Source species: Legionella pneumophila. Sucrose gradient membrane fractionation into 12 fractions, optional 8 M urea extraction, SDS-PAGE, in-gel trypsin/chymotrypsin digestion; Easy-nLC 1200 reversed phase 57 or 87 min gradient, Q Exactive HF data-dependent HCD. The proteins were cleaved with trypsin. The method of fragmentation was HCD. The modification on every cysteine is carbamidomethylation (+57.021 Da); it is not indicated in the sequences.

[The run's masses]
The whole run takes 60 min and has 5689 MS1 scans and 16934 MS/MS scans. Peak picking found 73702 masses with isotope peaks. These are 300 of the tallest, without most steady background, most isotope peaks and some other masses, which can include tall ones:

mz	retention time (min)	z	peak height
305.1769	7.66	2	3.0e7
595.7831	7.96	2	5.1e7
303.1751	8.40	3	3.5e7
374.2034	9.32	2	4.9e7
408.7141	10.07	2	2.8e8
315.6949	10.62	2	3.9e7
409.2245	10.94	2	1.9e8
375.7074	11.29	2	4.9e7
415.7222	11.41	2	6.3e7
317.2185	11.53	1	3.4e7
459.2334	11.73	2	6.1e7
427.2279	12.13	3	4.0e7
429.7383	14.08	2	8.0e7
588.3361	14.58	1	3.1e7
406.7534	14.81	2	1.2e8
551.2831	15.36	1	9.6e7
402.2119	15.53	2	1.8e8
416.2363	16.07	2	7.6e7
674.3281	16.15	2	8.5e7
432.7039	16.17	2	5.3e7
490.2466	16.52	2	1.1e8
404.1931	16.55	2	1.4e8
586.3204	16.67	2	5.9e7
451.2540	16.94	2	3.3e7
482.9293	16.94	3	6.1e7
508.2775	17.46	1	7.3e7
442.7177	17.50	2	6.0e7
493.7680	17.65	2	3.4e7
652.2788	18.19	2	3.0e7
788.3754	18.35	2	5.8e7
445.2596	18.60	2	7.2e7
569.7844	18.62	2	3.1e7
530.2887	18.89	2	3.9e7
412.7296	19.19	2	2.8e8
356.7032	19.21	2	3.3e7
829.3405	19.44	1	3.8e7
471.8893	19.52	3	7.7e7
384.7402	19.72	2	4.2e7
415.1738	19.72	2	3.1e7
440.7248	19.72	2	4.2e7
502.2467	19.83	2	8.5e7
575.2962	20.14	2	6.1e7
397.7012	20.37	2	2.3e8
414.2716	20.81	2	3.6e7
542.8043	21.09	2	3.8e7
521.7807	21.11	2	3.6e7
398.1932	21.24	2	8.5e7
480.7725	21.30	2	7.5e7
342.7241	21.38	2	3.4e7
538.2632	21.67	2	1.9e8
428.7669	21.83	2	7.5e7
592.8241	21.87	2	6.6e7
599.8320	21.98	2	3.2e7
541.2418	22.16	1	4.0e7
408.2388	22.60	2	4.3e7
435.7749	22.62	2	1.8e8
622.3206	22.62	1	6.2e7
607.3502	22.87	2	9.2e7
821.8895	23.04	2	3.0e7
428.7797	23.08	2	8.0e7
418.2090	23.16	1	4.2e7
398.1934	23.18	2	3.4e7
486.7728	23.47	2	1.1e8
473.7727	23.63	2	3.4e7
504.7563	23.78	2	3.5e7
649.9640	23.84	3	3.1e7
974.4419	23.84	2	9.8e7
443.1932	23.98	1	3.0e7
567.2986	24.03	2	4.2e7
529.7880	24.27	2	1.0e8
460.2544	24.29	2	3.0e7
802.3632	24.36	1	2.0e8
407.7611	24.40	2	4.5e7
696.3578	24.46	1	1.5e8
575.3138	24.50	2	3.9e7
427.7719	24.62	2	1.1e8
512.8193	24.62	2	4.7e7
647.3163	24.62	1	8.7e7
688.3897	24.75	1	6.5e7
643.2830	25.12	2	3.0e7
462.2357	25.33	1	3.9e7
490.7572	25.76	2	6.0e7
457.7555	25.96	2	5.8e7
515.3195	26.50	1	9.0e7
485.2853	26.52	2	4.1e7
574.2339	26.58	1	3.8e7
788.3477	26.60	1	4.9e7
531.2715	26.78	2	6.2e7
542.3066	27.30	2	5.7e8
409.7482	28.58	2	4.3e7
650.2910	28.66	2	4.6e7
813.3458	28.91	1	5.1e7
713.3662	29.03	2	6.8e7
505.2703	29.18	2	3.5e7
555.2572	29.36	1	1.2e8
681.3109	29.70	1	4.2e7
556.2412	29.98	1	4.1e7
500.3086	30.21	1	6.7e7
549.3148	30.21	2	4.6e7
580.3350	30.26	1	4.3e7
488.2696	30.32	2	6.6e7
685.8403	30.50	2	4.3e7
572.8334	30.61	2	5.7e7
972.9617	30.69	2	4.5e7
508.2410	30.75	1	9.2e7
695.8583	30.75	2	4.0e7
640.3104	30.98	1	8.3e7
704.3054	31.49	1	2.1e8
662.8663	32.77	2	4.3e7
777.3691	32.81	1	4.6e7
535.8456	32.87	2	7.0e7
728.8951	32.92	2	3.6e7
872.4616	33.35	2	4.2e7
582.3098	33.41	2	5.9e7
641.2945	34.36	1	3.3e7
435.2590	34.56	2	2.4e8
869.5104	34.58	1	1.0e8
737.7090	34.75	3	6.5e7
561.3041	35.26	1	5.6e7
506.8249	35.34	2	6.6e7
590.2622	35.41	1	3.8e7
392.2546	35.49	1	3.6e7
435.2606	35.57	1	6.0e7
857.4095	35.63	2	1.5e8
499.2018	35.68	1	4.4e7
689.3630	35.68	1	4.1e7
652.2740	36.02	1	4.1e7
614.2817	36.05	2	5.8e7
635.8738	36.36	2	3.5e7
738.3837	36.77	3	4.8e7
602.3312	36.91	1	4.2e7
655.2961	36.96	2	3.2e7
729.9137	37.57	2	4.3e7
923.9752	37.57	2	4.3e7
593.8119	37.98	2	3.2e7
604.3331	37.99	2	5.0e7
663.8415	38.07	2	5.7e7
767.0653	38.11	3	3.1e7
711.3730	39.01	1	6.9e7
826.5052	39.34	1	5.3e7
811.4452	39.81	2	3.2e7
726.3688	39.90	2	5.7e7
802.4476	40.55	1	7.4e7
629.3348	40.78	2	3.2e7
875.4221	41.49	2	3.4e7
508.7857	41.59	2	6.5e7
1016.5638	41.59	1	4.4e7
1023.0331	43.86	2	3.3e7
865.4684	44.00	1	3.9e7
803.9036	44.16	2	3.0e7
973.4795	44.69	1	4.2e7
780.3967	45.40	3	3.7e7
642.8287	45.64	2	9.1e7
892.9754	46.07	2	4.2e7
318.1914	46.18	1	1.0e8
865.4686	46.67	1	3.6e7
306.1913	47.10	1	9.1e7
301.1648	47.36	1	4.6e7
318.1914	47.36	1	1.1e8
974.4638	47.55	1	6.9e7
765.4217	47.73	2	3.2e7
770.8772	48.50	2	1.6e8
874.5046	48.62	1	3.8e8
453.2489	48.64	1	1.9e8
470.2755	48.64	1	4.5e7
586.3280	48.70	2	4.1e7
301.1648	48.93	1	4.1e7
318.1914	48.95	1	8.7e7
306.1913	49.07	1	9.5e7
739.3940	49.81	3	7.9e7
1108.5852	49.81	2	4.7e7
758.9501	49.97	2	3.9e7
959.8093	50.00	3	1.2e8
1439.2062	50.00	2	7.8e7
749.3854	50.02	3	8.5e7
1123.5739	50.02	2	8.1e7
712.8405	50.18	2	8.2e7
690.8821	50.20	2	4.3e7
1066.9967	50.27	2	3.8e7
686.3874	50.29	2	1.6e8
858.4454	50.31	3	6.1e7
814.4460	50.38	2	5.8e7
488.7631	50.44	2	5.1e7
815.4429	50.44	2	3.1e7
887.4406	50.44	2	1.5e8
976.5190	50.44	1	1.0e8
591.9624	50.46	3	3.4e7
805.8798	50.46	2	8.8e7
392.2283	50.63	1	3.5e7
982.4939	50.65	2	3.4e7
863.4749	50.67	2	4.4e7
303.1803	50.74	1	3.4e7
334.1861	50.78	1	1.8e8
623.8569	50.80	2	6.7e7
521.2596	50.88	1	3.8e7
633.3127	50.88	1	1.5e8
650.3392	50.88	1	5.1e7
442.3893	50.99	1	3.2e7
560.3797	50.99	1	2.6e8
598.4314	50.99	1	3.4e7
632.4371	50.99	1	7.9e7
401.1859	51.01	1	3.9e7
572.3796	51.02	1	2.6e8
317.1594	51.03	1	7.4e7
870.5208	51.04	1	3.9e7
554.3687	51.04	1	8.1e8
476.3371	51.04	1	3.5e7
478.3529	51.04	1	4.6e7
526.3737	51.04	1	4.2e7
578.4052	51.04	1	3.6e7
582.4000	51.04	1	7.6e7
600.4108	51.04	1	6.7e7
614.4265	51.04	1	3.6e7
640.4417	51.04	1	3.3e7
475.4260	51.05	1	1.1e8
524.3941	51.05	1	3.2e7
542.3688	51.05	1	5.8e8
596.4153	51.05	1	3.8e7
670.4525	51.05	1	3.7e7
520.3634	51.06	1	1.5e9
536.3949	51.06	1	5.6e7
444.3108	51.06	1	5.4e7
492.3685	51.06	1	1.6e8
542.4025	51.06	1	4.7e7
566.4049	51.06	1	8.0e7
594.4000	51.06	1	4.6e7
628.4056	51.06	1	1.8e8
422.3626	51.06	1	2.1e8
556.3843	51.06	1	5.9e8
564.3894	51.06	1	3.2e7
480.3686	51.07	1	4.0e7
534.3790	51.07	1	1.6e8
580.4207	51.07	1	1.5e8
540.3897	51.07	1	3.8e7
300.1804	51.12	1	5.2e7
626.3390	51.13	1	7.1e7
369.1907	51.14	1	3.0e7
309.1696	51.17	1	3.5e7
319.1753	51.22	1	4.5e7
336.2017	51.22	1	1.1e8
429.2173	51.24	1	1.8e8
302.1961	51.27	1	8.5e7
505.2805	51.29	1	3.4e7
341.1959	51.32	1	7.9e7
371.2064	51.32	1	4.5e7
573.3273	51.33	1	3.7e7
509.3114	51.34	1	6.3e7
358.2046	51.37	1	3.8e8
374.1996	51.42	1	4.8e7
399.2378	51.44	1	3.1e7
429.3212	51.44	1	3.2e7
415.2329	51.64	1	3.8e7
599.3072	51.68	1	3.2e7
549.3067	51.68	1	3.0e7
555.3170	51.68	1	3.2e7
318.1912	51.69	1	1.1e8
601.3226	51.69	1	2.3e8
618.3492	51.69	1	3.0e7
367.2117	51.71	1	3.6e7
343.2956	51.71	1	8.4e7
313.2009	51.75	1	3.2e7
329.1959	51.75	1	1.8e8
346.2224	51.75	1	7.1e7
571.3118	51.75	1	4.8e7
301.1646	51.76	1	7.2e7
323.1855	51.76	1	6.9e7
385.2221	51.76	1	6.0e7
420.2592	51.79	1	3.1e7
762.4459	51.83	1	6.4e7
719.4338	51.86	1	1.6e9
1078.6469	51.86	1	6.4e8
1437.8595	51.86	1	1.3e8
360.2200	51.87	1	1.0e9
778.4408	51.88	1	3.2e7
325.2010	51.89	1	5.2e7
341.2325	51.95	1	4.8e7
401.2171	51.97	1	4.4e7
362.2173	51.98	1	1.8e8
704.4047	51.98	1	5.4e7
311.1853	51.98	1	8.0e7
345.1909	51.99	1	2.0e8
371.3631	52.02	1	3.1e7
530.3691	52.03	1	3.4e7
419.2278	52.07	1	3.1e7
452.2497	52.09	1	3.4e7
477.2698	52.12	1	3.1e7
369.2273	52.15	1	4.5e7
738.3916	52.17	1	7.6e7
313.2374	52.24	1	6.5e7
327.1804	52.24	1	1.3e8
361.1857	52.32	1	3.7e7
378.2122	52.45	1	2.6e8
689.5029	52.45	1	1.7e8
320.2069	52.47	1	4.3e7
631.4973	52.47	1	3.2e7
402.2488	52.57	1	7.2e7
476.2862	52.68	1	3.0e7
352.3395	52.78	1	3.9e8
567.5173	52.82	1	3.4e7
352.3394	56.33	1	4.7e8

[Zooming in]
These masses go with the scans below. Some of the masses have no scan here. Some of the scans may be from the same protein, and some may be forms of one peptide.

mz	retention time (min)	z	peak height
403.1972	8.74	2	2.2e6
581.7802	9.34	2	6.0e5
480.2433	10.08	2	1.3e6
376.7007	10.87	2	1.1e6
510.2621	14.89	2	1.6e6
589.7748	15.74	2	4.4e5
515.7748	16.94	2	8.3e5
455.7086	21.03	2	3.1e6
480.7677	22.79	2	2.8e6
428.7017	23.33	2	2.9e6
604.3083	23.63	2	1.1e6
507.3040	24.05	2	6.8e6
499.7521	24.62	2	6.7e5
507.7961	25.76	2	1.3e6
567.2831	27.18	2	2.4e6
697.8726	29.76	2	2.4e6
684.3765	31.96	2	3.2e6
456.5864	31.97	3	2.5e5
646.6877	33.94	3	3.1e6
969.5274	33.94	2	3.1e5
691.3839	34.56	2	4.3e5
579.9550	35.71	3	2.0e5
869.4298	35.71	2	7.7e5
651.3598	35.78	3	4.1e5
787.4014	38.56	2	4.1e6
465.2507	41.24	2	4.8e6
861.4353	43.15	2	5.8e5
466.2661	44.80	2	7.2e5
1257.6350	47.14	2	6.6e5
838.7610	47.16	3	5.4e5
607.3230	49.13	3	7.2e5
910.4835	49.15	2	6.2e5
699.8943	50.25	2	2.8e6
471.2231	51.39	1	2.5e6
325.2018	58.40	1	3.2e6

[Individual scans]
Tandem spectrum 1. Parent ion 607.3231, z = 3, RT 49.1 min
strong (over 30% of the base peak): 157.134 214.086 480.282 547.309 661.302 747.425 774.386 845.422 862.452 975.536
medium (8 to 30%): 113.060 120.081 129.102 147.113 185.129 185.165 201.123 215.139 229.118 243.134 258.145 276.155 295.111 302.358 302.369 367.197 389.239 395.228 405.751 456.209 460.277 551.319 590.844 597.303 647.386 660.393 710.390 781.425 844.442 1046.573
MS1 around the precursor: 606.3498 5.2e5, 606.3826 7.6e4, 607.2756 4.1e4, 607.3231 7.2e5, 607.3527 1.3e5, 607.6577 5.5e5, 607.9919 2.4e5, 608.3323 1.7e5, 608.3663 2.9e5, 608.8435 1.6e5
Annotated peaks:
| m/z | ion |
|---|---|
| 147.113 | y1 |
| 276.155 | y2 |
| 389.239 | y3 |
| 460.277 | y4 |
| 547.309 | y5 |
| 660.393 | y6 |
| 747.425 | y7 |
| 862.452 | y8 |
| 975.536 | y9 |
| 1046.573 | y10 |
| 295.111 | b2 |
| 661.302 | b6 |
| 774.386 | b7 |
| 845.422 | b8 |
| 129.102 | y1-18 |
| 258.145 | y2-18 |
| 844.442 | y8-18 |
| 597.303 | b6-64 |
| 710.390 | b7-64 |
| 781.425 | b8-64 |
| 157.134 | internal-AI-28 |
| 185.129 | internal-AI |
| 201.123 | internal-SI |
| 215.139 | internal-LE-28 |
| 229.118 | internal-ID |
| 243.134 | internal-LE |
| 367.197 | internal-PPTA |
| 480.282 | internal-PPTAI |
| 551.319 | internal-PPTAIA |
| 120.081 | Imm-F |
Rank 1: FM[Oxidation]PPTAIAIDSISALEK
Confidence: confident, 99%
Lower-ranked matches: n/a

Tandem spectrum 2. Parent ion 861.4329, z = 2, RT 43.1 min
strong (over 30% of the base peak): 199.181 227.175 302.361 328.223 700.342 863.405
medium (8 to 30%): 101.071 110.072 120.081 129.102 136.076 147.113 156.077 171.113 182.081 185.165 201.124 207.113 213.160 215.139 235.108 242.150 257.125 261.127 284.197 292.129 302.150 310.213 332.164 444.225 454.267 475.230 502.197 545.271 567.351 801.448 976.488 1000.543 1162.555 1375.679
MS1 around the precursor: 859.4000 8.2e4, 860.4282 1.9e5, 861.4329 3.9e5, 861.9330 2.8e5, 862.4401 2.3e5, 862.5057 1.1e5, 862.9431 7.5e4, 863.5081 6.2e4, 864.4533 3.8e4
Annotated peaks:
| m/z | ion |
|---|---|
| 156.077 | y1 |
| 257.125 | y2 |
| 475.230 | y4 |
| 700.342 | y6 |
| 863.405 | y7 |
| 976.488 | y8 |
| 1162.555 | y10 |
| 227.175 | b2 |
| 328.223 | b3 |
| 310.213 | b3-18 |
| 199.181 | a2 |
| 215.139 | internal-LT |
| 444.225 | internal-PQFA |
| 545.271 | internal-PQFAT |
| 101.071 | Imm-Q |
| 110.072 | Imm-H |
| 120.081 | Imm-F |
| 136.076 | Imm-Y |
Rank 1: ILTMTDAIYPQFATH
Confidence: confident, 99%
Lower-ranked matches: n/a

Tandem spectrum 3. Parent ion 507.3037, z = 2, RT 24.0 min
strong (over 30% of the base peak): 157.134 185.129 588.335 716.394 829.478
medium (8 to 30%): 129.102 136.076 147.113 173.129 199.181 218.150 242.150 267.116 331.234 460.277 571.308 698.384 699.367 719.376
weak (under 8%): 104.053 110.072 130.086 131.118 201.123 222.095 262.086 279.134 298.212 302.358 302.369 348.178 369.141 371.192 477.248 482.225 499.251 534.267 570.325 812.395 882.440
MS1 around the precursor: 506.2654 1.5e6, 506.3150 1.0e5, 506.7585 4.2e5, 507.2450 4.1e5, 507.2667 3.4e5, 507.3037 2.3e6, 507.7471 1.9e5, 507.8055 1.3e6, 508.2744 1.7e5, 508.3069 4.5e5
Annotated peaks:
| m/z | ion |
|---|---|
| 147.113 | y1 |
| 218.150 | y2 |
| 331.234 | y3 |
| 460.277 | y4 |
| 588.335 | y5 |
| 716.394 | y6 |
| 829.478 | y7 |
| 185.129 | b2 |
| 298.212 | b3 |
| 129.102 | y1-18 |
| 130.086 | y1-17 |
| 201.123 | y2-17 |
| 570.325 | y5-18 |
| 571.308 | y5-17 |
| 698.384 | y6-18 |
| 699.367 | y6-17 |
| 157.134 | a2 |
| 242.150 | internal-LQ |
| 371.192 | internal-QEL |
| 499.251 | internal-LQQE |
Rank 1: ALLQQELAK
Confidence: confident, 99%
Lower-ranked matches: n/a

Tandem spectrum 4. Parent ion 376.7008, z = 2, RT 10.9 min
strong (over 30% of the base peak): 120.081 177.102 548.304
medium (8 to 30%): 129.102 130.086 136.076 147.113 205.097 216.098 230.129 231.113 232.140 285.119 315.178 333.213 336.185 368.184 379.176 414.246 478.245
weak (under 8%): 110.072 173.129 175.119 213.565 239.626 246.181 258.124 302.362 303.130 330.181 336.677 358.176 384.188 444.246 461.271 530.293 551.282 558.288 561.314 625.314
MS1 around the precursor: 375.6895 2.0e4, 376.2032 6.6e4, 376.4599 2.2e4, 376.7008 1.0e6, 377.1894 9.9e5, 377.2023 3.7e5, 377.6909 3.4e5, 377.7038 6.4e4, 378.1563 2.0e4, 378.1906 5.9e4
Annotated peaks:
| m/z | ion |
|---|---|
| 147.113 | y1 |
| 246.181 | y2 |
| 333.213 | y3 |
| 461.271 | y4 |
| 548.304 | y5 |
| 205.097 | b2 |
| 129.102 | y1-18 |
| 130.086 | y1-17 |
| 444.246 | y4-17 |
| 530.293 | y5-18 |
| 177.102 | a2 |
| 368.184 | prec-17^2+ |
| 216.098 | internal-SQ |
| 285.119 | internal-SQS-18 |
| 303.130 | internal-SQS |
| 120.081 | Imm-F |
Rank 1: GFSQSVK
Confidence: confident, 99%
Lower-ranked matches: n/a

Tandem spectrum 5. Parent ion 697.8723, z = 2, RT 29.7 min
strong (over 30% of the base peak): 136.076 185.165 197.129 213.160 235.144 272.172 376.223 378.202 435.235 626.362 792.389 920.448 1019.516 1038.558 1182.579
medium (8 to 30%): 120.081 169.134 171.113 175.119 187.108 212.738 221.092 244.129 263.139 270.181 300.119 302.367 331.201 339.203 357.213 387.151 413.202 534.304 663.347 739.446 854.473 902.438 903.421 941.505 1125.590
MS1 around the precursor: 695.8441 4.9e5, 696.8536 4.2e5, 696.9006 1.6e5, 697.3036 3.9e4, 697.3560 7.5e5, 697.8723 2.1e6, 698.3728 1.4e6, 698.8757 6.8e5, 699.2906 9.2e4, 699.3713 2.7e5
Annotated peaks:
| m/z | ion |
|---|---|
| 175.119 | y1 |
| 272.172 | y2 |
| 435.235 | y3 |
| 534.304 | y4 |
| 663.347 | y5 |
| 792.389 | y6 |
| 920.448 | y7 |
| 1019.516 | y8 |
| 1182.579 | y9 |
| 213.160 | b2 |
| 376.223 | b3 |
| 902.438 | y7-18 |
| 903.421 | y7-17 |
| 185.165 | a2 |
| 235.144 | internal-YV-28 |
| 263.139 | internal-YV |
| 387.151 | internal-QEE |
| 136.076 | Imm-Y |
Rank 1: VLYVQEEVYPR
Confidence: confident, 99%
Lower-ranked matches: n/a

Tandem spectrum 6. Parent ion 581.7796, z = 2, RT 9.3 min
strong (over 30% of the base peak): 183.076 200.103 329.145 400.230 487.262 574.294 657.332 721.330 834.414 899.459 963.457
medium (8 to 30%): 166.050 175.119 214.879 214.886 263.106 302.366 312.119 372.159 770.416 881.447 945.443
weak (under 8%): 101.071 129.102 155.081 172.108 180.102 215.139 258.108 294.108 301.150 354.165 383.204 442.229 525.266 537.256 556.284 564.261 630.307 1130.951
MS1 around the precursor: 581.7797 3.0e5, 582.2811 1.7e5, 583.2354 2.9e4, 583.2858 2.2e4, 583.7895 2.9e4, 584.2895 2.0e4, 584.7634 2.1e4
Annotated peaks:
| m/z | ion |
|---|---|
| 175.119 | y1 |
| 400.230 | y3 |
| 487.262 | y4 |
| 574.294 | y5 |
| 721.330 | y6 |
| 834.414 | y7 |
| 963.457 | y8 |
| 200.103 | b2 |
| 329.145 | b3 |
| 442.229 | b4 |
| 383.204 | y3-17 |
| 556.284 | y5-18 |
| 657.332 | y6-64 |
| 770.416 | y7-64 |
| 899.459 | y8-64 |
| 945.443 | y8-18 |
| 537.256 | y9-18^2+ |
| 183.076 | b2-17 |
| 312.119 | b3-17 |
| 525.266 | b5-64 |
| 172.108 | a2 |
| 301.150 | a3 |
| 258.108 | internal-QE |
| 101.071 | Imm-Q |
Rank 1: AQELM[Oxidation]SSPQR
Confidence: confident, 99%
Lower-ranked matches: n/a

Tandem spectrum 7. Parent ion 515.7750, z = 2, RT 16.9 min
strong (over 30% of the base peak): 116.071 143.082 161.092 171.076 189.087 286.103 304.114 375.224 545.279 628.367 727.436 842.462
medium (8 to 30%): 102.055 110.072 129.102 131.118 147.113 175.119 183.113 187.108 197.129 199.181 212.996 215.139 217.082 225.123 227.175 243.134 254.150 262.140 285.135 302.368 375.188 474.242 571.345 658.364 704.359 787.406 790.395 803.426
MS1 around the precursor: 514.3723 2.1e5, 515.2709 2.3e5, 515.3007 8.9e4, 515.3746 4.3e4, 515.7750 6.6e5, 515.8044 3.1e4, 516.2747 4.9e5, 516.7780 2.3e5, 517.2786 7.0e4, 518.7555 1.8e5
Annotated peaks:
| m/z | ion |
|---|---|
| 147.113 | y1 |
| 262.140 | y2 |
| 375.224 | y3 |
| 571.345 | y5 |
| 628.367 | y6 |
| 727.436 | y7 |
| 842.462 | y8 |
| 189.087 | b2 |
| 304.114 | b3 |
| 129.102 | y1-18 |
| 171.076 | b2-18 |
| 286.103 | b3-18 |
| 161.092 | a2 |
| 197.129 | internal-PV |
| 217.082 | internal-TD |
| 254.150 | internal-VGP |
Rank 1: STDVGPVIDK
Confidence: confident, 99%
Lower-ranked matches: n/a

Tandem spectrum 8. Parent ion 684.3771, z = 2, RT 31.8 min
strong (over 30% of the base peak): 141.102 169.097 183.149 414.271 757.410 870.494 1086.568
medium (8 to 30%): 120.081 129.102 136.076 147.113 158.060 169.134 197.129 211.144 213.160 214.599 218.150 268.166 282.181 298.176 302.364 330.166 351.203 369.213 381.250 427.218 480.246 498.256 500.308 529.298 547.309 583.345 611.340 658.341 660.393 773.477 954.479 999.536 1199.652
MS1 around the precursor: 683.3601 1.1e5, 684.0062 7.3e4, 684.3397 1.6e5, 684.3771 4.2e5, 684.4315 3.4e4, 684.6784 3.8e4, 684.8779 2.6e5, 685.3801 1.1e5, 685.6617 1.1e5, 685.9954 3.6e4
Annotated peaks:
| m/z | ion |
|---|---|
| 147.113 | y1 |
| 218.150 | y2 |
| 414.271 | y4 |
| 529.298 | y5 |
| 658.341 | y6 |
| 757.410 | y7 |
| 870.494 | y8 |
| 999.536 | y9 |
| 1086.568 | y10 |
| 1199.652 | y11 |
| 169.097 | b2 |
| 282.181 | b3 |
| 369.213 | b4 |
| 498.256 | b5 |
| 611.340 | b6 |
| 954.479 | b9 |
| 129.102 | y1-18 |
| 351.203 | b4-18 |
| 480.246 | b5-18 |
| 141.102 | a2 |
| 583.345 | a6 |
| 169.134 | internal-PV-28 |
| 183.149 | internal-PI-28 |
| 197.129 | internal-PV |
| 211.144 | internal-PI |
| 213.160 | internal-LV |
| 268.166 | internal-PVA |
| 298.176 | internal-PIS |
| 330.166 | internal-ISE |
| 427.218 | internal-PISE |
Rank 1: APISELVEDPVAK
Confidence: confident, 99%
Lower-ranked matches: n/a

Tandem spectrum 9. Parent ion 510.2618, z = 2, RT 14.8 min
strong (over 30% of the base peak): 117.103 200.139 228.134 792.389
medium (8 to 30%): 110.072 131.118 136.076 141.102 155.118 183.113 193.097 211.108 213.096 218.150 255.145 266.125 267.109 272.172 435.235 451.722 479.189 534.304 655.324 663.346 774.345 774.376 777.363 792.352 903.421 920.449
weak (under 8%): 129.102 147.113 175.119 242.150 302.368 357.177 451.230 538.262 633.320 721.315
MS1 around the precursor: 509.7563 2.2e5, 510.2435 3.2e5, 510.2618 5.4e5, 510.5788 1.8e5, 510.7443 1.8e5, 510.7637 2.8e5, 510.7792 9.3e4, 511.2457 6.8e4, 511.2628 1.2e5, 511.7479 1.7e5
Relative to scan 5, this peptide measures about 375.22 Da lighter. The peaks in common include that scan's y1, y2, y3, y4, y5, y6 and y7.
Annotated peaks:
| m/z | ion |
|---|---|
| 175.119 | y1 |
| 272.172 | y2 |
| 435.235 | y3 |
| 534.304 | y4 |
| 663.346 | y5 |
| 792.389 | y6 |
| 920.449 | y7 |
| 228.134 | b2 |
| 357.177 | b3 |
| 255.145 | y2-17 |
| 774.376 | y6-18 |
| 903.421 | y7-17 |
| 451.722 | y7-18^2+ |
| 211.108 | b2-17 |
| 200.139 | a2 |
| 136.076 | Imm-Y |
Rank 1: VQEEVYPR
Confidence: confident, 99%
Lower-ranked matches: n/a

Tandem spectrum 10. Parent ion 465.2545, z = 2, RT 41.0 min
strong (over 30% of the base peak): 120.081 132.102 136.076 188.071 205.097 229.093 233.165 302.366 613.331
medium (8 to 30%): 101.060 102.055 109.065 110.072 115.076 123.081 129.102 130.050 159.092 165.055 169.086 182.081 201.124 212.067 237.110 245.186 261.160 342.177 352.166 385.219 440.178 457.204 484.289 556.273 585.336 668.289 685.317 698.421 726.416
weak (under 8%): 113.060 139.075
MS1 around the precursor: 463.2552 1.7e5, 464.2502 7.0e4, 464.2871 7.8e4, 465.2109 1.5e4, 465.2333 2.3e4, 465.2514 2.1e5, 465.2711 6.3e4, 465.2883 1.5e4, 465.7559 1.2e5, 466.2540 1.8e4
Annotated peaks: no assignments
Rank 1: unknown

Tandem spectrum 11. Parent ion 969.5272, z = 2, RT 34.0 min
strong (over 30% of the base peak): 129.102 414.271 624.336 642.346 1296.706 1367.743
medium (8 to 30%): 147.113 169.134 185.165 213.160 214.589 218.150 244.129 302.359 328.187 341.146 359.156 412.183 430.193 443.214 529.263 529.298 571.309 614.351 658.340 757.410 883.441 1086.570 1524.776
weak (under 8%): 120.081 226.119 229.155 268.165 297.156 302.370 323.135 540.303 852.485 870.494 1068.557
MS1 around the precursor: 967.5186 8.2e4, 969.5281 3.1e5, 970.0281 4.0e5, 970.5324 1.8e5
Compared with scan 8, the neutral mass is about 570.30 Da heavier. The peaks in common include scan 8's y1, y2, y4, y5, y6, y7, y8 and y10. Shifted by that mass: that scan's b3 to 852.485 (b8 here), b5 to 1068.557 (b10 here), b9 to 1524.776 (b14 here).
Annotated peaks:
| m/z | ion |
|---|---|
| 147.113 | y1 |
| 218.150 | y2 |
| 414.271 | y4 |
| 529.298 | y5 |
| 658.340 | y6 |
| 757.410 | y7 |
| 870.494 | y8 |
| 1086.570 | y10 |
| 1296.706 | y12 |
| 1367.743 | y13 |
| 213.160 | b2 |
| 328.187 | b3 |
| 443.214 | b4 |
| 571.309 | b5 |
| 642.346 | b6 |
| 852.485 | b8 |
| 1068.557 | b10 |
| 1524.776 | b14 |
| 129.102 | y1-18 |
| 624.336 | b6-18 |
| 185.165 | a2 |
| 614.351 | a6 |
| 244.129 | internal-DK |
| 268.165 | internal-PVA |
| 359.156 | internal-DDK |
| 430.193 | internal-DDKA |
| 540.303 | internal-PISEL |
Rank 1: IVDDKAPISELVEDPVAK
Confidence: confident, 99%
Lower-ranked matches: n/a

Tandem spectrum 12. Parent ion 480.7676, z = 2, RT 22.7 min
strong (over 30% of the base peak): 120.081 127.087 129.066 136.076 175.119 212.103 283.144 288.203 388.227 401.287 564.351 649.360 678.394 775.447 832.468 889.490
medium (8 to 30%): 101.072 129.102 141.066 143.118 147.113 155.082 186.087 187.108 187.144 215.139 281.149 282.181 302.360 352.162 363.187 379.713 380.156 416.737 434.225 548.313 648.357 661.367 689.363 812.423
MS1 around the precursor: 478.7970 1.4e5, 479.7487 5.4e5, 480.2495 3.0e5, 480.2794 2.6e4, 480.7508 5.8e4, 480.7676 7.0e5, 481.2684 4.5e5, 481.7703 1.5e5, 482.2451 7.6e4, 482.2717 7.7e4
Annotated peaks:
| m/z | ion |
|---|---|
| 175.119 | y1 |
| 288.203 | y2 |
| 401.287 | y3 |
| 564.351 | y4 |
| 678.394 | y5 |
| 775.447 | y6 |
| 388.227 | y6^2+ |
| 832.468 | y7 |
| 416.737 | y7^2+ |
| 889.490 | y8 |
| 129.066 | b2 |
| 186.087 | b3 |
| 661.367 | y5-17 |
| 379.713 | y6-17^2+ |
| 380.156 | b5-17 |
| 101.072 | a2 |
| 127.087 | internal-GP-28 |
| 155.082 | internal-GP |
| 212.103 | internal-PN |
| 136.076 | Imm-Y |
Rank 1: AGGPNYLIR
Confidence: confident, 99%
Lower-ranked matches: n/a

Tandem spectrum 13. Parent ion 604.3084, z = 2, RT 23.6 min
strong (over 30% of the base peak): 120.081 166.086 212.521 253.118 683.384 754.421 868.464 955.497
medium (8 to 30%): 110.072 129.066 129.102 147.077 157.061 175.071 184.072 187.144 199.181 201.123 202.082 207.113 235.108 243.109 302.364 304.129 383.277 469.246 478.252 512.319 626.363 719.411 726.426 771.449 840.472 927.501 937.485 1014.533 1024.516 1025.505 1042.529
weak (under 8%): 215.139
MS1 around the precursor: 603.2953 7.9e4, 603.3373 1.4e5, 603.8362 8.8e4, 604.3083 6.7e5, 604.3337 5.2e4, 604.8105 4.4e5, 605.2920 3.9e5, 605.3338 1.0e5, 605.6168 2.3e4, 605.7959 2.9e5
Annotated peaks:
| m/z | ion |
|---|---|
| 166.086 | y1 |
| 253.118 | y2 |
| 383.277 | b3 |
| 512.319 | b4 |
| 626.363 | b5 |
| 683.384 | b6 |
| 754.421 | b7 |
| 868.464 | b8 |
| 955.497 | b9 |
| 478.252 | b9^2+ |
| 1042.529 | b10 |
| 235.108 | y2-18 |
| 937.485 | b9-18 |
| 469.246 | b9-18^2+ |
| 1024.516 | b10-18 |
| 1025.505 | b10-17 |
| 726.426 | a7 |
| 840.472 | a8 |
| 927.501 | a9 |
| 1014.533 | a10 |
| 129.066 | internal-GA |
| 147.077 | internal-SS-28 |
| 157.061 | internal-SS-18 |
| 175.071 | internal-SS |
| 184.072 | internal-NS-18 |
| 202.082 | internal-NS |
| 243.109 | internal-NGA |
| 120.081 | Imm-F |
Rank 1: RLLENGANSSF
Confidence: confident, 99%
Lower-ranked matches: n/a

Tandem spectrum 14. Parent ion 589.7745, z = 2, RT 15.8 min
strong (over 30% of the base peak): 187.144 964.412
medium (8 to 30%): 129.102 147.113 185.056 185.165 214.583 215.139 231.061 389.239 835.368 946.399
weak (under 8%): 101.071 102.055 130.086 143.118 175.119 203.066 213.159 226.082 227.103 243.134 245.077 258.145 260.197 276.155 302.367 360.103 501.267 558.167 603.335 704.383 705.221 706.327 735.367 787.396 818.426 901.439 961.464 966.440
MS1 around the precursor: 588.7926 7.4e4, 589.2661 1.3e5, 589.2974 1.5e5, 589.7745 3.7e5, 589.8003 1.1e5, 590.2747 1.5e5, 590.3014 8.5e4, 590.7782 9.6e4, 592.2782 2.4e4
Annotated peaks:
| m/z | ion |
|---|---|
| 147.113 | y1 |
| 260.197 | y2 |
| 389.239 | y3 |
| 706.327 | y6 |
| 835.368 | y7 |
| 964.412 | y8 |
| 215.139 | b2 |
| 129.102 | y1-18 |
| 130.086 | y1-17 |
| 946.399 | y8-18 |
| 187.144 | a2 |
| 185.056 | internal-DS-18 |
| 203.066 | internal-DS |
| 243.134 | internal-IE |
| 245.077 | internal-ED |
| 102.055 | Imm-E |
Rank 1: TIEEDSDELK
Confidence: confident, 99%
Lower-ranked matches: n/a

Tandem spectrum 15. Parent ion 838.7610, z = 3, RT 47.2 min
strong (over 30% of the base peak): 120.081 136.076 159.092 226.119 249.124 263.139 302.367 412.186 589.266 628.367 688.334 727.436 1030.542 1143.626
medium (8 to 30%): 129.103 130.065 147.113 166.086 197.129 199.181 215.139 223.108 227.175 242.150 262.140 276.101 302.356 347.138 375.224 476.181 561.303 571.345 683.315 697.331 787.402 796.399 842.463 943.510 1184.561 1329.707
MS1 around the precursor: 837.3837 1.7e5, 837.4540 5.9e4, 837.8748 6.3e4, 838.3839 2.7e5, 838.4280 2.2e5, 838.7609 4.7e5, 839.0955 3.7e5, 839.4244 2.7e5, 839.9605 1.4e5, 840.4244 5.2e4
Annotated peaks:
| m/z | ion |
|---|---|
| 147.113 | y1 |
| 262.140 | y2 |
| 375.224 | y3 |
| 571.345 | y5 |
| 628.367 | y6 |
| 727.436 | y7 |
| 842.463 | y8 |
| 943.510 | y9 |
| 1030.542 | y10 |
| 1143.626 | y11 |
| 1329.707 | y12 |
| 276.101 | b3 |
| 347.138 | b4 |
| 476.181 | b5 |
| 589.266 | b6 |
| 688.334 | b7 |
| 787.402 | b8 |
| 1184.561 | b12 |
| 129.103 | y1-18 |
| 412.186 | b5-64 |
| 197.129 | internal-PV |
| 226.119 | internal-PQ |
| 159.092 | Imm-W |
Rank 1: GAM[Oxidation]AELVVGDPQWLSTDVGPVIDK as its M+1 isotope
Confidence: confident, 99%
Lower-ranked matches: n/a

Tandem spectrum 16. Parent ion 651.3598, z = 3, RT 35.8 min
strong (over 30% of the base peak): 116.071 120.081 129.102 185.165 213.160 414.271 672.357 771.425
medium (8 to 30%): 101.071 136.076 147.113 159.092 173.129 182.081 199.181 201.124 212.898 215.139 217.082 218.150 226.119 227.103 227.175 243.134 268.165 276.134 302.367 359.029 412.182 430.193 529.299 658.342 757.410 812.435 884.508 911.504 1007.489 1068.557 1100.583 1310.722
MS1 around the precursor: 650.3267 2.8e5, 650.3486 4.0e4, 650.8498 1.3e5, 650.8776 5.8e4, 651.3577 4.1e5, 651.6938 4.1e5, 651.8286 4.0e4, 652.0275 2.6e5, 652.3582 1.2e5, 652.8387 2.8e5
Compared with scan 11, this peptide measures about 14.02 Da heavier. Recurring here: that scan's b2, b10, y1, y2, y4 and y5. Shifted by that mass: that scan's y6 to 672.357, y7 to 771.425, y8 to 884.508, y10 to 1100.583, y12 to 1310.722.
Annotated peaks:
| m/z | ion |
|---|---|
| 147.113 | y1 |
| 218.150 | y2 |
| 414.271 | y4 |
| 529.299 | y5 |
| 672.357 | y6 |
| 771.425 | y7 |
| 884.508 | y8 |
| 1100.583 | y10 |
| 1310.722 | y12 |
| 213.160 | b2 |
| 1068.557 | b10 |
| 129.102 | y1-18 |
| 201.124 | y2-17 |
| 185.165 | a2 |
| 215.139 | internal-EL-28 |
| 217.082 | internal-SE |
| 243.134 | internal-EL |
| 268.165 | internal-PVA |
| 430.193 | internal-DDKA |
Rank 1: IVDDKAPISELVE[Methyl]DPVAK
Confidence: probable, 90%
Lower-ranked matches: n/a

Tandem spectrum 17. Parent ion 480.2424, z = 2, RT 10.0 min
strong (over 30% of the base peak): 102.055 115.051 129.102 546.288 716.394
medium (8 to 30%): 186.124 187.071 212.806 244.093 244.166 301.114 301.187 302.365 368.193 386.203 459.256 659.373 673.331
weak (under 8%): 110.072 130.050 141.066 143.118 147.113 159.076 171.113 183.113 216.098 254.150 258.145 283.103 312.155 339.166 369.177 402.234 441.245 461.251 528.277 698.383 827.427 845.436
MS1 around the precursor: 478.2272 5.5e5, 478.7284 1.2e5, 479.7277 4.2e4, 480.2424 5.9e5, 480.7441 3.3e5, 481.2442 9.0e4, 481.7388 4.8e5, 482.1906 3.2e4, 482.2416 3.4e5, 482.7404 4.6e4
Annotated peaks:
| m/z | ion |
|---|---|
| 147.113 | y1 |
| 244.166 | y2 |
| 301.187 | y3 |
| 402.234 | y4 |
| 459.256 | y5 |
| 546.288 | y6 |
| 659.373 | y7 |
| 716.394 | y8 |
| 845.436 | y9 |
| 115.051 | b2 |
| 244.093 | b3 |
| 301.114 | b4 |
| 129.102 | y1-18 |
| 441.245 | y5-18 |
| 528.277 | y6-18 |
| 698.383 | y8-18 |
| 827.427 | y9-18 |
| 283.103 | b4-18 |
| 216.098 | a3 |
| 141.066 | internal-GT-18 |
| 143.118 | internal-GL-28 |
| 159.076 | internal-GT |
| 171.113 | internal-GL |
| 187.071 | internal-GE |
| 258.145 | internal-GLS |
| 102.055 | Imm-E |
Rank 1: GGEGLSGTGPK
Confidence: confident, 99%
Lower-ranked matches: n/a

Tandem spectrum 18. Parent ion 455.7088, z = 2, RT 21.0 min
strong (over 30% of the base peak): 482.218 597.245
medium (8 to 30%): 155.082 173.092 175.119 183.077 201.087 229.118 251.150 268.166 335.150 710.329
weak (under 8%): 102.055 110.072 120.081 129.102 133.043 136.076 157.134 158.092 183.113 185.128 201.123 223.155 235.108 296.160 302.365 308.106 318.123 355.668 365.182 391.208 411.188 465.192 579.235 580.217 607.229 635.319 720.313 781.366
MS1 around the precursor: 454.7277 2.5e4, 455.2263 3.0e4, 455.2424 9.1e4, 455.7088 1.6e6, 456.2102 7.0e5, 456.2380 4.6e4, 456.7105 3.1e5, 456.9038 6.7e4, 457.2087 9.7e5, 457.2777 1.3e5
Annotated peaks:
| m/z | ion |
|---|---|
| 175.119 | y1 |
| 335.150 | y2 |
| 482.218 | y3 |
| 597.245 | y4 |
| 710.329 | y5 |
| 355.668 | y5^2+ |
| 781.366 | y6 |
| 201.087 | b2 |
| 158.092 | y1-17 |
| 318.123 | y2-17 |
| 465.192 | y3-17 |
| 579.235 | y4-18 |
| 580.217 | y4-17 |
| 183.077 | b2-18 |
| 296.160 | b3-18 |
| 411.188 | b4-18 |
| 102.055 | a1 |
| 173.092 | a2 |
| 157.134 | internal-AI-28 |
| 185.128 | internal-AI |
| 201.123 | internal-ID-28 |
| 229.118 | internal-ID |
| 308.106 | internal-FC |
| 120.081 | Imm-F |
| 133.043 | Imm-C(cam) |
Rank 1: EAIDFCR
Confidence: confident, 99%
Lower-ranked matches: n/a

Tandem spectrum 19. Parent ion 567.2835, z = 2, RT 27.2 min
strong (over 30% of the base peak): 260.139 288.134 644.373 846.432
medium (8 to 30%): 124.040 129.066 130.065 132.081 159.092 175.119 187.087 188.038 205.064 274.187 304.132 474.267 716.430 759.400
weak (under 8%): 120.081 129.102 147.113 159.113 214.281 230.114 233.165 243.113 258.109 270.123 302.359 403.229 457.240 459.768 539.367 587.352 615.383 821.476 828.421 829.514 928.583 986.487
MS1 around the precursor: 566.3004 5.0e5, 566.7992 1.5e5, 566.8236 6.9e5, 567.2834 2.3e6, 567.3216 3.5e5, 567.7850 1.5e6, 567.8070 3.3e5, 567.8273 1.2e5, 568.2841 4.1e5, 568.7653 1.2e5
Annotated peaks:
| m/z | ion |
|---|---|
| 175.119 | y1 |
| 274.187 | y2 |
| 403.229 | y3 |
| 474.267 | y4 |
| 587.352 | y5 |
| 644.373 | y6 |
| 759.400 | y7 |
| 846.432 | y8 |
| 288.134 | b2 |
| 457.240 | y4-17 |
| 828.421 | y8-18 |
| 270.123 | b2-18 |
| 260.139 | a2 |
| 159.092 | Imm-W |
Rank 1: TWSDGIAEVR
Confidence: confident, 99%
Lower-ranked matches: n/a
Another precursor seems to contribute: GM[Oxidation]VLTGGGALLK [z=2] - y1 147.113, b2 205.064, b3 304.132, y7 615.383, y8 716.430, y9 829.514, y10 928.583

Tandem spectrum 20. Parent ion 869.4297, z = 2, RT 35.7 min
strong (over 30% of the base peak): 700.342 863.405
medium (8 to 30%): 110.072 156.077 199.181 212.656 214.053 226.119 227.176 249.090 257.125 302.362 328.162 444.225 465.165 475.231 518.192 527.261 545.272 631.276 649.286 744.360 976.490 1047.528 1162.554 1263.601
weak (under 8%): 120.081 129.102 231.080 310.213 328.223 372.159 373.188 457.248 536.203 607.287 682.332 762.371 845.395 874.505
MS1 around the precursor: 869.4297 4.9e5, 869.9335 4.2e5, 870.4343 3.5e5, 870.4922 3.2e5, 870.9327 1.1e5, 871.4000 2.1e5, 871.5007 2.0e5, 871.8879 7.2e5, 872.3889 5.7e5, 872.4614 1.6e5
Against scan 2, the neutral mass is about 15.99 Da heavier. Recurring here: that scan's b3, y1, y2, y4, y6, y7, y8 and y10.
Annotated peaks:
| m/z | ion |
|---|---|
| 156.077 | y1 |
| 257.125 | y2 |
| 328.162 | y3 |
| 475.231 | y4 |
| 700.342 | y6 |
| 863.405 | y7 |
| 976.490 | y8 |
| 1047.528 | y9 |
| 1162.554 | y10 |
| 1263.601 | y11 |
| 227.176 | b2 |
| 328.223 | b3 |
| 762.371 | b7 |
| 682.332 | y6-18 |
| 845.395 | y7-18 |
| 310.213 | b3-18 |
| 457.248 | b4-18 |
| 744.360 | b7-18 |
| 199.181 | a2 |
| 226.119 | internal-PQ |
| 231.080 | internal-TM[Oxidation]-18 |
| 249.090 | internal-TM[Oxidation] |
| 373.188 | internal-PQF |
| 444.225 | internal-PQFA |
| 465.165 | internal-TM[Oxidation]TD |
| 545.272 | internal-PQFAT |
| 110.072 | Imm-H |
| 120.081 | Imm-F |
Rank 1: ILTM[Oxidation]TDAIYPQFATH
Confidence: confident, 99%
Lower-ranked matches: n/a

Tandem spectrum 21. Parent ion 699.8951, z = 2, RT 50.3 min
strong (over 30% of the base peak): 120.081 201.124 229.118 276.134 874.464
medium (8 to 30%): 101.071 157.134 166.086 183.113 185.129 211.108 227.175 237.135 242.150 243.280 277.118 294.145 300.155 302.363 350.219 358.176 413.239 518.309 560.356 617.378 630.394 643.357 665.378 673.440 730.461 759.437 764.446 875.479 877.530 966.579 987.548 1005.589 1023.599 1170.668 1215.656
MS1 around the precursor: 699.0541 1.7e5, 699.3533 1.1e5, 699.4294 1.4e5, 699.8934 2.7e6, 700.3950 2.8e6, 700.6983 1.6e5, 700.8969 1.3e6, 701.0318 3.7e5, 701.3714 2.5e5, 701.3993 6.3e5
Annotated peaks:
| m/z | ion |
|---|---|
| 166.086 | y1 |
| 294.145 | y2 |
| 966.579 | y8 |
| 1023.599 | y9 |
| 1170.668 | y10 |
| 229.118 | b2 |
| 276.134 | y2-18 |
| 277.118 | y2-17 |
| 211.108 | b2-18 |
| 358.176 | b3-18 |
| 875.479 | b8-18 |
| 201.124 | a2 |
| 227.175 | internal-IL |
| 237.135 | internal-HV |
| 242.150 | internal-IQ |
| 350.219 | internal-LHV |
| 560.356 | internal-PILHV |
| 673.440 | internal-PILHVI |
| 101.071 | Imm-Q |
| 120.081 | Imm-F |
Rank 1: EVFGPILHVIQF
Confidence: confident, 99%
Lower-ranked matches: n/a

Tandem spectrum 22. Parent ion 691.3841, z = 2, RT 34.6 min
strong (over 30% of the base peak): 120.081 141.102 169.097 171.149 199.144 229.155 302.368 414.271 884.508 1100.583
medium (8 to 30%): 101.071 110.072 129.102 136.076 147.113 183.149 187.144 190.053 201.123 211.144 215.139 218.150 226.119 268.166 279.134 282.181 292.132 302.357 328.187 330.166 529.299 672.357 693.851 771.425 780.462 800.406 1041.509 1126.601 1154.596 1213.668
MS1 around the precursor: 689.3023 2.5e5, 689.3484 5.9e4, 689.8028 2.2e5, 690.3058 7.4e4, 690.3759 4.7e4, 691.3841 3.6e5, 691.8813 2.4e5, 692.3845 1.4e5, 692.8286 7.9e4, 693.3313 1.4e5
Against scan 8, the neutral mass is about 14.01 Da heavier. The peaks in common include that scan's b2, b3, y1, y2, y4 and y5. Shifted by that mass: scan 8's y6 to 672.357, y7 to 771.425, y8 to 884.508, y10 to 1100.583, y11 to 1213.668.
Annotated peaks:
| m/z | ion |
|---|---|
| 147.113 | y1 |
| 218.150 | y2 |
| 414.271 | y4 |
| 529.299 | y5 |
| 672.357 | y6 |
| 771.425 | y7 |
| 884.508 | y8 |
| 1100.583 | y10 |
| 1213.668 | y11 |
| 169.097 | b2 |
| 282.181 | b3 |
| 129.102 | y1-18 |
| 201.123 | y2-17 |
| 141.102 | a2 |
| 268.166 | internal-PVA |
| 330.166 | internal-ISE |
Rank 1: APISELVE[Methyl]DPVAK
Confidence: probable, 90%
Lower-ranked matches: n/a

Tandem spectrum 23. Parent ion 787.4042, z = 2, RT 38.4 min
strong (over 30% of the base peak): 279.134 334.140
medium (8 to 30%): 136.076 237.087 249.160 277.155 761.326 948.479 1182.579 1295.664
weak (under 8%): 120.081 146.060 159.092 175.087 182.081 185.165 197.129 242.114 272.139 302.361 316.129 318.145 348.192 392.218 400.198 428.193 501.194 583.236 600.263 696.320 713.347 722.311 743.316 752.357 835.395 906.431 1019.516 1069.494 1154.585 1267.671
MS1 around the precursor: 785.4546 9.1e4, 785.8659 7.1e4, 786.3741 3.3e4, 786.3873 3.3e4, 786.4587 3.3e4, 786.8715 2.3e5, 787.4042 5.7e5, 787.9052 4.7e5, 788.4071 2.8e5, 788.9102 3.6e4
Annotated peaks:
| m/z | ion |
|---|---|
| 182.081 | y1 |
| 279.134 | y2 |
| 392.218 | y3 |
| 277.155 | b2 |
| 348.192 | b3 |
| 1069.494 | b10 |
| 1182.579 | b11 |
| 1295.664 | b12 |
| 249.160 | a2 |
| 1154.585 | a11 |
| 1267.671 | a12 |
| 197.129 | internal-PV |
| 136.076 | Imm-Y |
Rank 1: IYAPVGSHEDLLPY
Confidence: likely, 70%
Lower-ranked matches: n/a

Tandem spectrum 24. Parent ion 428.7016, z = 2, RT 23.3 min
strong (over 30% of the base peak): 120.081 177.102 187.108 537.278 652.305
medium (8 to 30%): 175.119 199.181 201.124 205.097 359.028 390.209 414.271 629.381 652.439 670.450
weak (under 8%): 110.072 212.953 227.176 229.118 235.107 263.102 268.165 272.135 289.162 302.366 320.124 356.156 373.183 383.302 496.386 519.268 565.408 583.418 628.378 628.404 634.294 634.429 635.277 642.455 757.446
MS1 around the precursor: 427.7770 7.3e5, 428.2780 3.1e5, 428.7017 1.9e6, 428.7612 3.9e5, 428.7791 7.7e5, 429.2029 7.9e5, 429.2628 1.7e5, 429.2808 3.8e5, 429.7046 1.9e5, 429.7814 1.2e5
Annotated peaks:
| m/z | ion |
|---|---|
| 175.119 | y1 |
| 289.162 | y2 |
| 390.209 | y3 |
| 537.278 | y4 |
| 652.305 | y5 |
| 205.097 | b2 |
| 320.124 | b3 |
| 272.135 | y2-17 |
| 373.183 | y3-17 |
| 519.268 | y4-18 |
| 634.294 | y5-18 |
| 635.277 | y5-17 |
| 177.102 | a2 |
| 235.107 | internal-FD-28 |
| 263.102 | internal-FD |
| 120.081 | Imm-F |
Rank 1: GFDFTNR
Confidence: confident, 99%
Lower-ranked matches: n/a

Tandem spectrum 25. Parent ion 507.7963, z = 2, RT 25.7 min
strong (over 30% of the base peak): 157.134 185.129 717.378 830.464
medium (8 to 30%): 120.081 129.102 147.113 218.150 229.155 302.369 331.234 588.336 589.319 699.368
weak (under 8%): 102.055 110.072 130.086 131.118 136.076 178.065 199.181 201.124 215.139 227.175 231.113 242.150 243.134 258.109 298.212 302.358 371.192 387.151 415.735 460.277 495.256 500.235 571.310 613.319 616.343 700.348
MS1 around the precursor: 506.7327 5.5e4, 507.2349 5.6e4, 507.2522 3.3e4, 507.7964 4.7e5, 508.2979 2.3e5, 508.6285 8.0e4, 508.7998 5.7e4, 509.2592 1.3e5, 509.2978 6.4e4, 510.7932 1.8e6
Against scan 3, this peptide measures about 0.99 Da heavier. The peaks in common include scan 3's b2, b3, y1, y2, y3 and y4. Moved by the same mass: that scan's y5 to 589.319, y6 to 717.378, y7 to 830.464.
Annotated peaks:
| m/z | ion |
|---|---|
| 147.113 | y1 |
| 218.150 | y2 |
| 331.234 | y3 |
| 460.277 | y4 |
| 589.319 | y5 |
| 717.378 | y6 |
| 830.464 | y7 |
| 415.735 | y7^2+ |
| 185.129 | b2 |
| 298.212 | b3 |
| 129.102 | y1-18 |
| 130.086 | y1-17 |
| 201.124 | y2-17 |
| 571.310 | y5-18 |
| 699.368 | y6-18 |
| 700.348 | y6-17 |
| 157.134 | a2 |
| 199.181 | internal-LL-28 |
| 215.139 | internal-EL-28 |
| 227.175 | internal-LL |
| 242.150 | internal-LQ |
| 243.134 | internal-EL |
| 258.109 | internal-QQ[Deamidated] |
| 371.192 | internal-LQQ[Deamidated] |
| 387.151 | internal-QQ[Deamidated]E |
| 500.235 | internal-LQQ[Deamidated]E |
| 102.055 | Imm-E |
Rank 1: ALLQQ[Deamidated]ELAK
Confidence: probable, 90%
Lower-ranked matches: ALLQ[Deamidated]QELAK, unlikely, 10%
The peaks do not settle the modification site.

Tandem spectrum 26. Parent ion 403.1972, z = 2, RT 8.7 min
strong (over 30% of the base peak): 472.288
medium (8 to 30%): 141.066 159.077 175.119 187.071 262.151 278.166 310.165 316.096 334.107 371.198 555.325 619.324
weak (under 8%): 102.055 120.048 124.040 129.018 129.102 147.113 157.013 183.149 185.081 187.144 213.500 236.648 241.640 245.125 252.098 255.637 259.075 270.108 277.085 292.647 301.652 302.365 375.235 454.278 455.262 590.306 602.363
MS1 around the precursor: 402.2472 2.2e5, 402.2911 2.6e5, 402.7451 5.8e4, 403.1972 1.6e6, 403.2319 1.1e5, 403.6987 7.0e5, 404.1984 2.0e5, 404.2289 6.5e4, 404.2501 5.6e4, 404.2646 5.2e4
Annotated peaks:
| m/z | ion |
|---|---|
| 175.119 | y1 |
| 262.151 | y2 |
| 375.235 | y3 |
| 472.288 | y4 |
| 236.648 | y4^2+ |
| 619.324 | y5 |
| 310.165 | y5^2+ |
| 187.071 | b2 |
| 334.107 | b3 |
| 245.125 | y2-17 |
| 454.278 | y4-18 |
| 455.262 | y4-17 |
| 555.325 | y5-64 |
| 278.166 | y5-64^2+ |
| 301.652 | y5-17^2+ |
| 270.108 | b3-64 |
| 316.096 | b3-18 |
| 159.077 | a2 |
| 371.198 | prec-64^2+ |
| 259.075 | internal-EM[Oxidation]-18 |
| 277.085 | internal-EM[Oxidation] |
| 102.055 | Imm-E |
Rank 1: GEM[Oxidation]PISR
Confidence: confident, 99%
Lower-ranked matches: n/a

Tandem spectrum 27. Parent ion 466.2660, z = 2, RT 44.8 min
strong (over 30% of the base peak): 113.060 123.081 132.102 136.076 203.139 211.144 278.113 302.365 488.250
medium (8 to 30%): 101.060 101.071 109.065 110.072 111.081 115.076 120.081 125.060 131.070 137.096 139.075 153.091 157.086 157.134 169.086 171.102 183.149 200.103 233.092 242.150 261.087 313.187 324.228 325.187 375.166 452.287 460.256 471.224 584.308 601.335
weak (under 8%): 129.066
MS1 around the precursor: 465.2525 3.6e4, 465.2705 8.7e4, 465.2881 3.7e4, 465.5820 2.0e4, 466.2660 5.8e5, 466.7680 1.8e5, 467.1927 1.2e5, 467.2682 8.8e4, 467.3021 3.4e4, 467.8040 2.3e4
Annotated peaks:
| m/z | ion |
|---|---|
| 132.102 | y1 |
| 203.139 | y2 |
| 278.113 | b2 |
| 375.166 | b3 |
| 488.250 | b4 |
| 601.335 | b5 |
| 313.187 | y3-18 |
| 261.087 | b2-17 |
| 471.224 | b4-17 |
| 584.308 | b5-17 |
| 460.256 | a4 |
| 324.228 | internal-PLI |
| 325.187 | internal-NPL |
| 452.287 | internal-PLIQ |
| 101.071 | Imm-Q |
| 136.076 | Imm-Y |
Rank 1: YNPLIQAL
Confidence: confident, 99%
Lower-ranked matches: n/a

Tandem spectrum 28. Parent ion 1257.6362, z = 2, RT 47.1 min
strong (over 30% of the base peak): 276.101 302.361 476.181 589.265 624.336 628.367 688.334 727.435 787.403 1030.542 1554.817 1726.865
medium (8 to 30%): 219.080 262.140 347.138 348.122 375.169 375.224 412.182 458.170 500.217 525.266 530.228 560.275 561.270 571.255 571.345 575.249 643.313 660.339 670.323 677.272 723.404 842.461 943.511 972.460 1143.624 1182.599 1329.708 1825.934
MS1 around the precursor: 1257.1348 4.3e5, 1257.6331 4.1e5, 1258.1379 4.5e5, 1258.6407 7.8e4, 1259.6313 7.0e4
Annotated peaks:
| m/z | ion |
|---|---|
| 262.140 | y2 |
| 375.224 | y3 |
| 571.345 | y5 |
| 628.367 | y6 |
| 727.435 | y7 |
| 842.461 | y8 |
| 943.511 | y9 |
| 1030.542 | y10 |
| 1143.624 | y11 |
| 1329.708 | y12 |
| 1554.817 | y14 |
| 1726.865 | y16 |
| 1825.934 | y17 |
| 276.101 | b3 |
| 347.138 | b4 |
| 476.181 | b5 |
| 589.265 | b6 |
| 688.334 | b7 |
| 787.403 | b8 |
| 412.182 | b5-64 |
| 458.170 | b5-18 |
| 525.266 | b6-64 |
| 571.255 | b6-18 |
| 624.336 | b7-64 |
| 670.323 | b7-18 |
| 723.404 | b8-64 |
| 561.270 | a6 |
| 660.339 | a7 |
| 219.080 | internal-AM[Oxidation] |
| 348.122 | internal-M[Oxidation]AE |
Rank 1: GAM[Oxidation]AELVVGDPQWLSTDVGPVIDK as its M+1 isotope
Confidence: confident, 99%
Lower-ranked matches: n/a

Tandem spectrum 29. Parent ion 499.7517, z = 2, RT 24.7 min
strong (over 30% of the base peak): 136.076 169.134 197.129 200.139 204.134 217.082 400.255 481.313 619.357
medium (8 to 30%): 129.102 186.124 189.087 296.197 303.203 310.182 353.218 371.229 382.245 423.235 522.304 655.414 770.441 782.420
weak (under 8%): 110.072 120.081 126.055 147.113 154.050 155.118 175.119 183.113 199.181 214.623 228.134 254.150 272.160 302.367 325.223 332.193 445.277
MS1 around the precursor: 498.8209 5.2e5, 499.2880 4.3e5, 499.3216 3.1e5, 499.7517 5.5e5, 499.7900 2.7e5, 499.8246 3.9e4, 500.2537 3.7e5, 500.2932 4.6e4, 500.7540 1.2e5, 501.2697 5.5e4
Annotated peaks:
| m/z | ion |
|---|---|
| 175.119 | y1 |
| 423.235 | y3 |
| 522.304 | y4 |
| 619.357 | y5 |
| 310.182 | y5^2+ |
| 782.420 | y6 |
| 217.082 | b2 |
| 189.087 | a2 |
| 120.081 | Imm-F |
| 136.076 | Imm-Y |
Rank 1: SEYPVFTR
Confidence: confident, 99%
Lower-ranked matches: n/a

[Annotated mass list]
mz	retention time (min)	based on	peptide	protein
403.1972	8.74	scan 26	GEM[Oxidation]PISR	RMD1 family protein (A0A130UMG6)
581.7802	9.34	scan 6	AQELM[Oxidation]SSPQR	putA
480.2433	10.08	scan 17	GGEGLSGTGPK	putA
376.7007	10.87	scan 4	GFSQSVK	RMD1 family protein (A0A130UMG6)
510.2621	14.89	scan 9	VQEEVYPR	putA
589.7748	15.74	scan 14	TIEEDSDELK	RMD1 family protein (A0A130UMG6)
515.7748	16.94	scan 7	STDVGPVIDK	putA
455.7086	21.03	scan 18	EAIDFCR	putA
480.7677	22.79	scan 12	AGGPNYLIR	putA
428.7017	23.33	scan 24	GFDFTNR	putA
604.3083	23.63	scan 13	RLLENGANSSF	putA
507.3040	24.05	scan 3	ALLQQELAK	putA
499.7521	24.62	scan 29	SEYPVFTR	putA
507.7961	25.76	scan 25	ALLQQ[Deamidated]ELAK (site uncertain)	putA
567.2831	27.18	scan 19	TWSDGIAEVR	putA
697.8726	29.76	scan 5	VLYVQEEVYPR	putA
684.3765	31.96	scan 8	APISELVEDPVAK	putA
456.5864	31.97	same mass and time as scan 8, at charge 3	APISELVEDPVAK	putA
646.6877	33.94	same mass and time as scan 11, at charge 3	IVDDKAPISELVEDPVAK	putA
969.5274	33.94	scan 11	IVDDKAPISELVEDPVAK	putA
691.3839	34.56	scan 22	APISELVE[Methyl]DPVAK	putA
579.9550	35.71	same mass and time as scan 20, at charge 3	ILTM[Oxidation]TDAIYPQFATH	putA
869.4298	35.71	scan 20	ILTM[Oxidation]TDAIYPQFATH	putA
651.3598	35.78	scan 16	IVDDKAPISELVE[Methyl]DPVAK	putA
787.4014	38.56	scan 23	IYAPVGSHEDLLPY (uncertain)	putA, if the peptide is right
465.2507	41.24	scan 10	unknown	-
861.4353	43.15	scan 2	ILTMTDAIYPQFATH	putA
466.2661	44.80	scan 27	YNPLIQAL	RMD1 family protein (A0A130UMG6)
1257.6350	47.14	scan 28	GAM[Oxidation]AELVVGDPQWLSTDVGPVIDK as its M+1 isotope	putA
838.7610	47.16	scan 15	GAM[Oxidation]AELVVGDPQWLSTDVGPVIDK as its M+1 isotope	putA
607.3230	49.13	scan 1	FM[Oxidation]PPTAIAIDSISALEK	putA
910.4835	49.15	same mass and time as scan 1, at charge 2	FM[Oxidation]PPTAIAIDSISALEK	putA
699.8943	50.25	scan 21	EVFGPILHVIQF	putA
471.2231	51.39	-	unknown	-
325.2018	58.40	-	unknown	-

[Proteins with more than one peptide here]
- Scans 1, 2, 3, 5, 6, 7, 8, 9, 11, 12, 13, 15, 16, 17, 18, 19, 20, 21, 22, 24, 25, 28 and 29: 18 peptides of Bifunctional protein PutA (putA, Q5ZUU6). These scans cover residues 376-383, 398-412, 475-485, 489-506, 534-540, 544-552, 649-665, 671-680, 846-856, 863-886, 920-948 and 1008-1027 of its 1054 residues. Scan 23 may belong here too.
- Scans 4, 14, 26 and 27: 4 peptides of RMD1 family protein (JBJ86_11700, A0A130UMG6). These scans cover residues 112-121, 127-133, 148-155 and 159-165 of its 268 residues.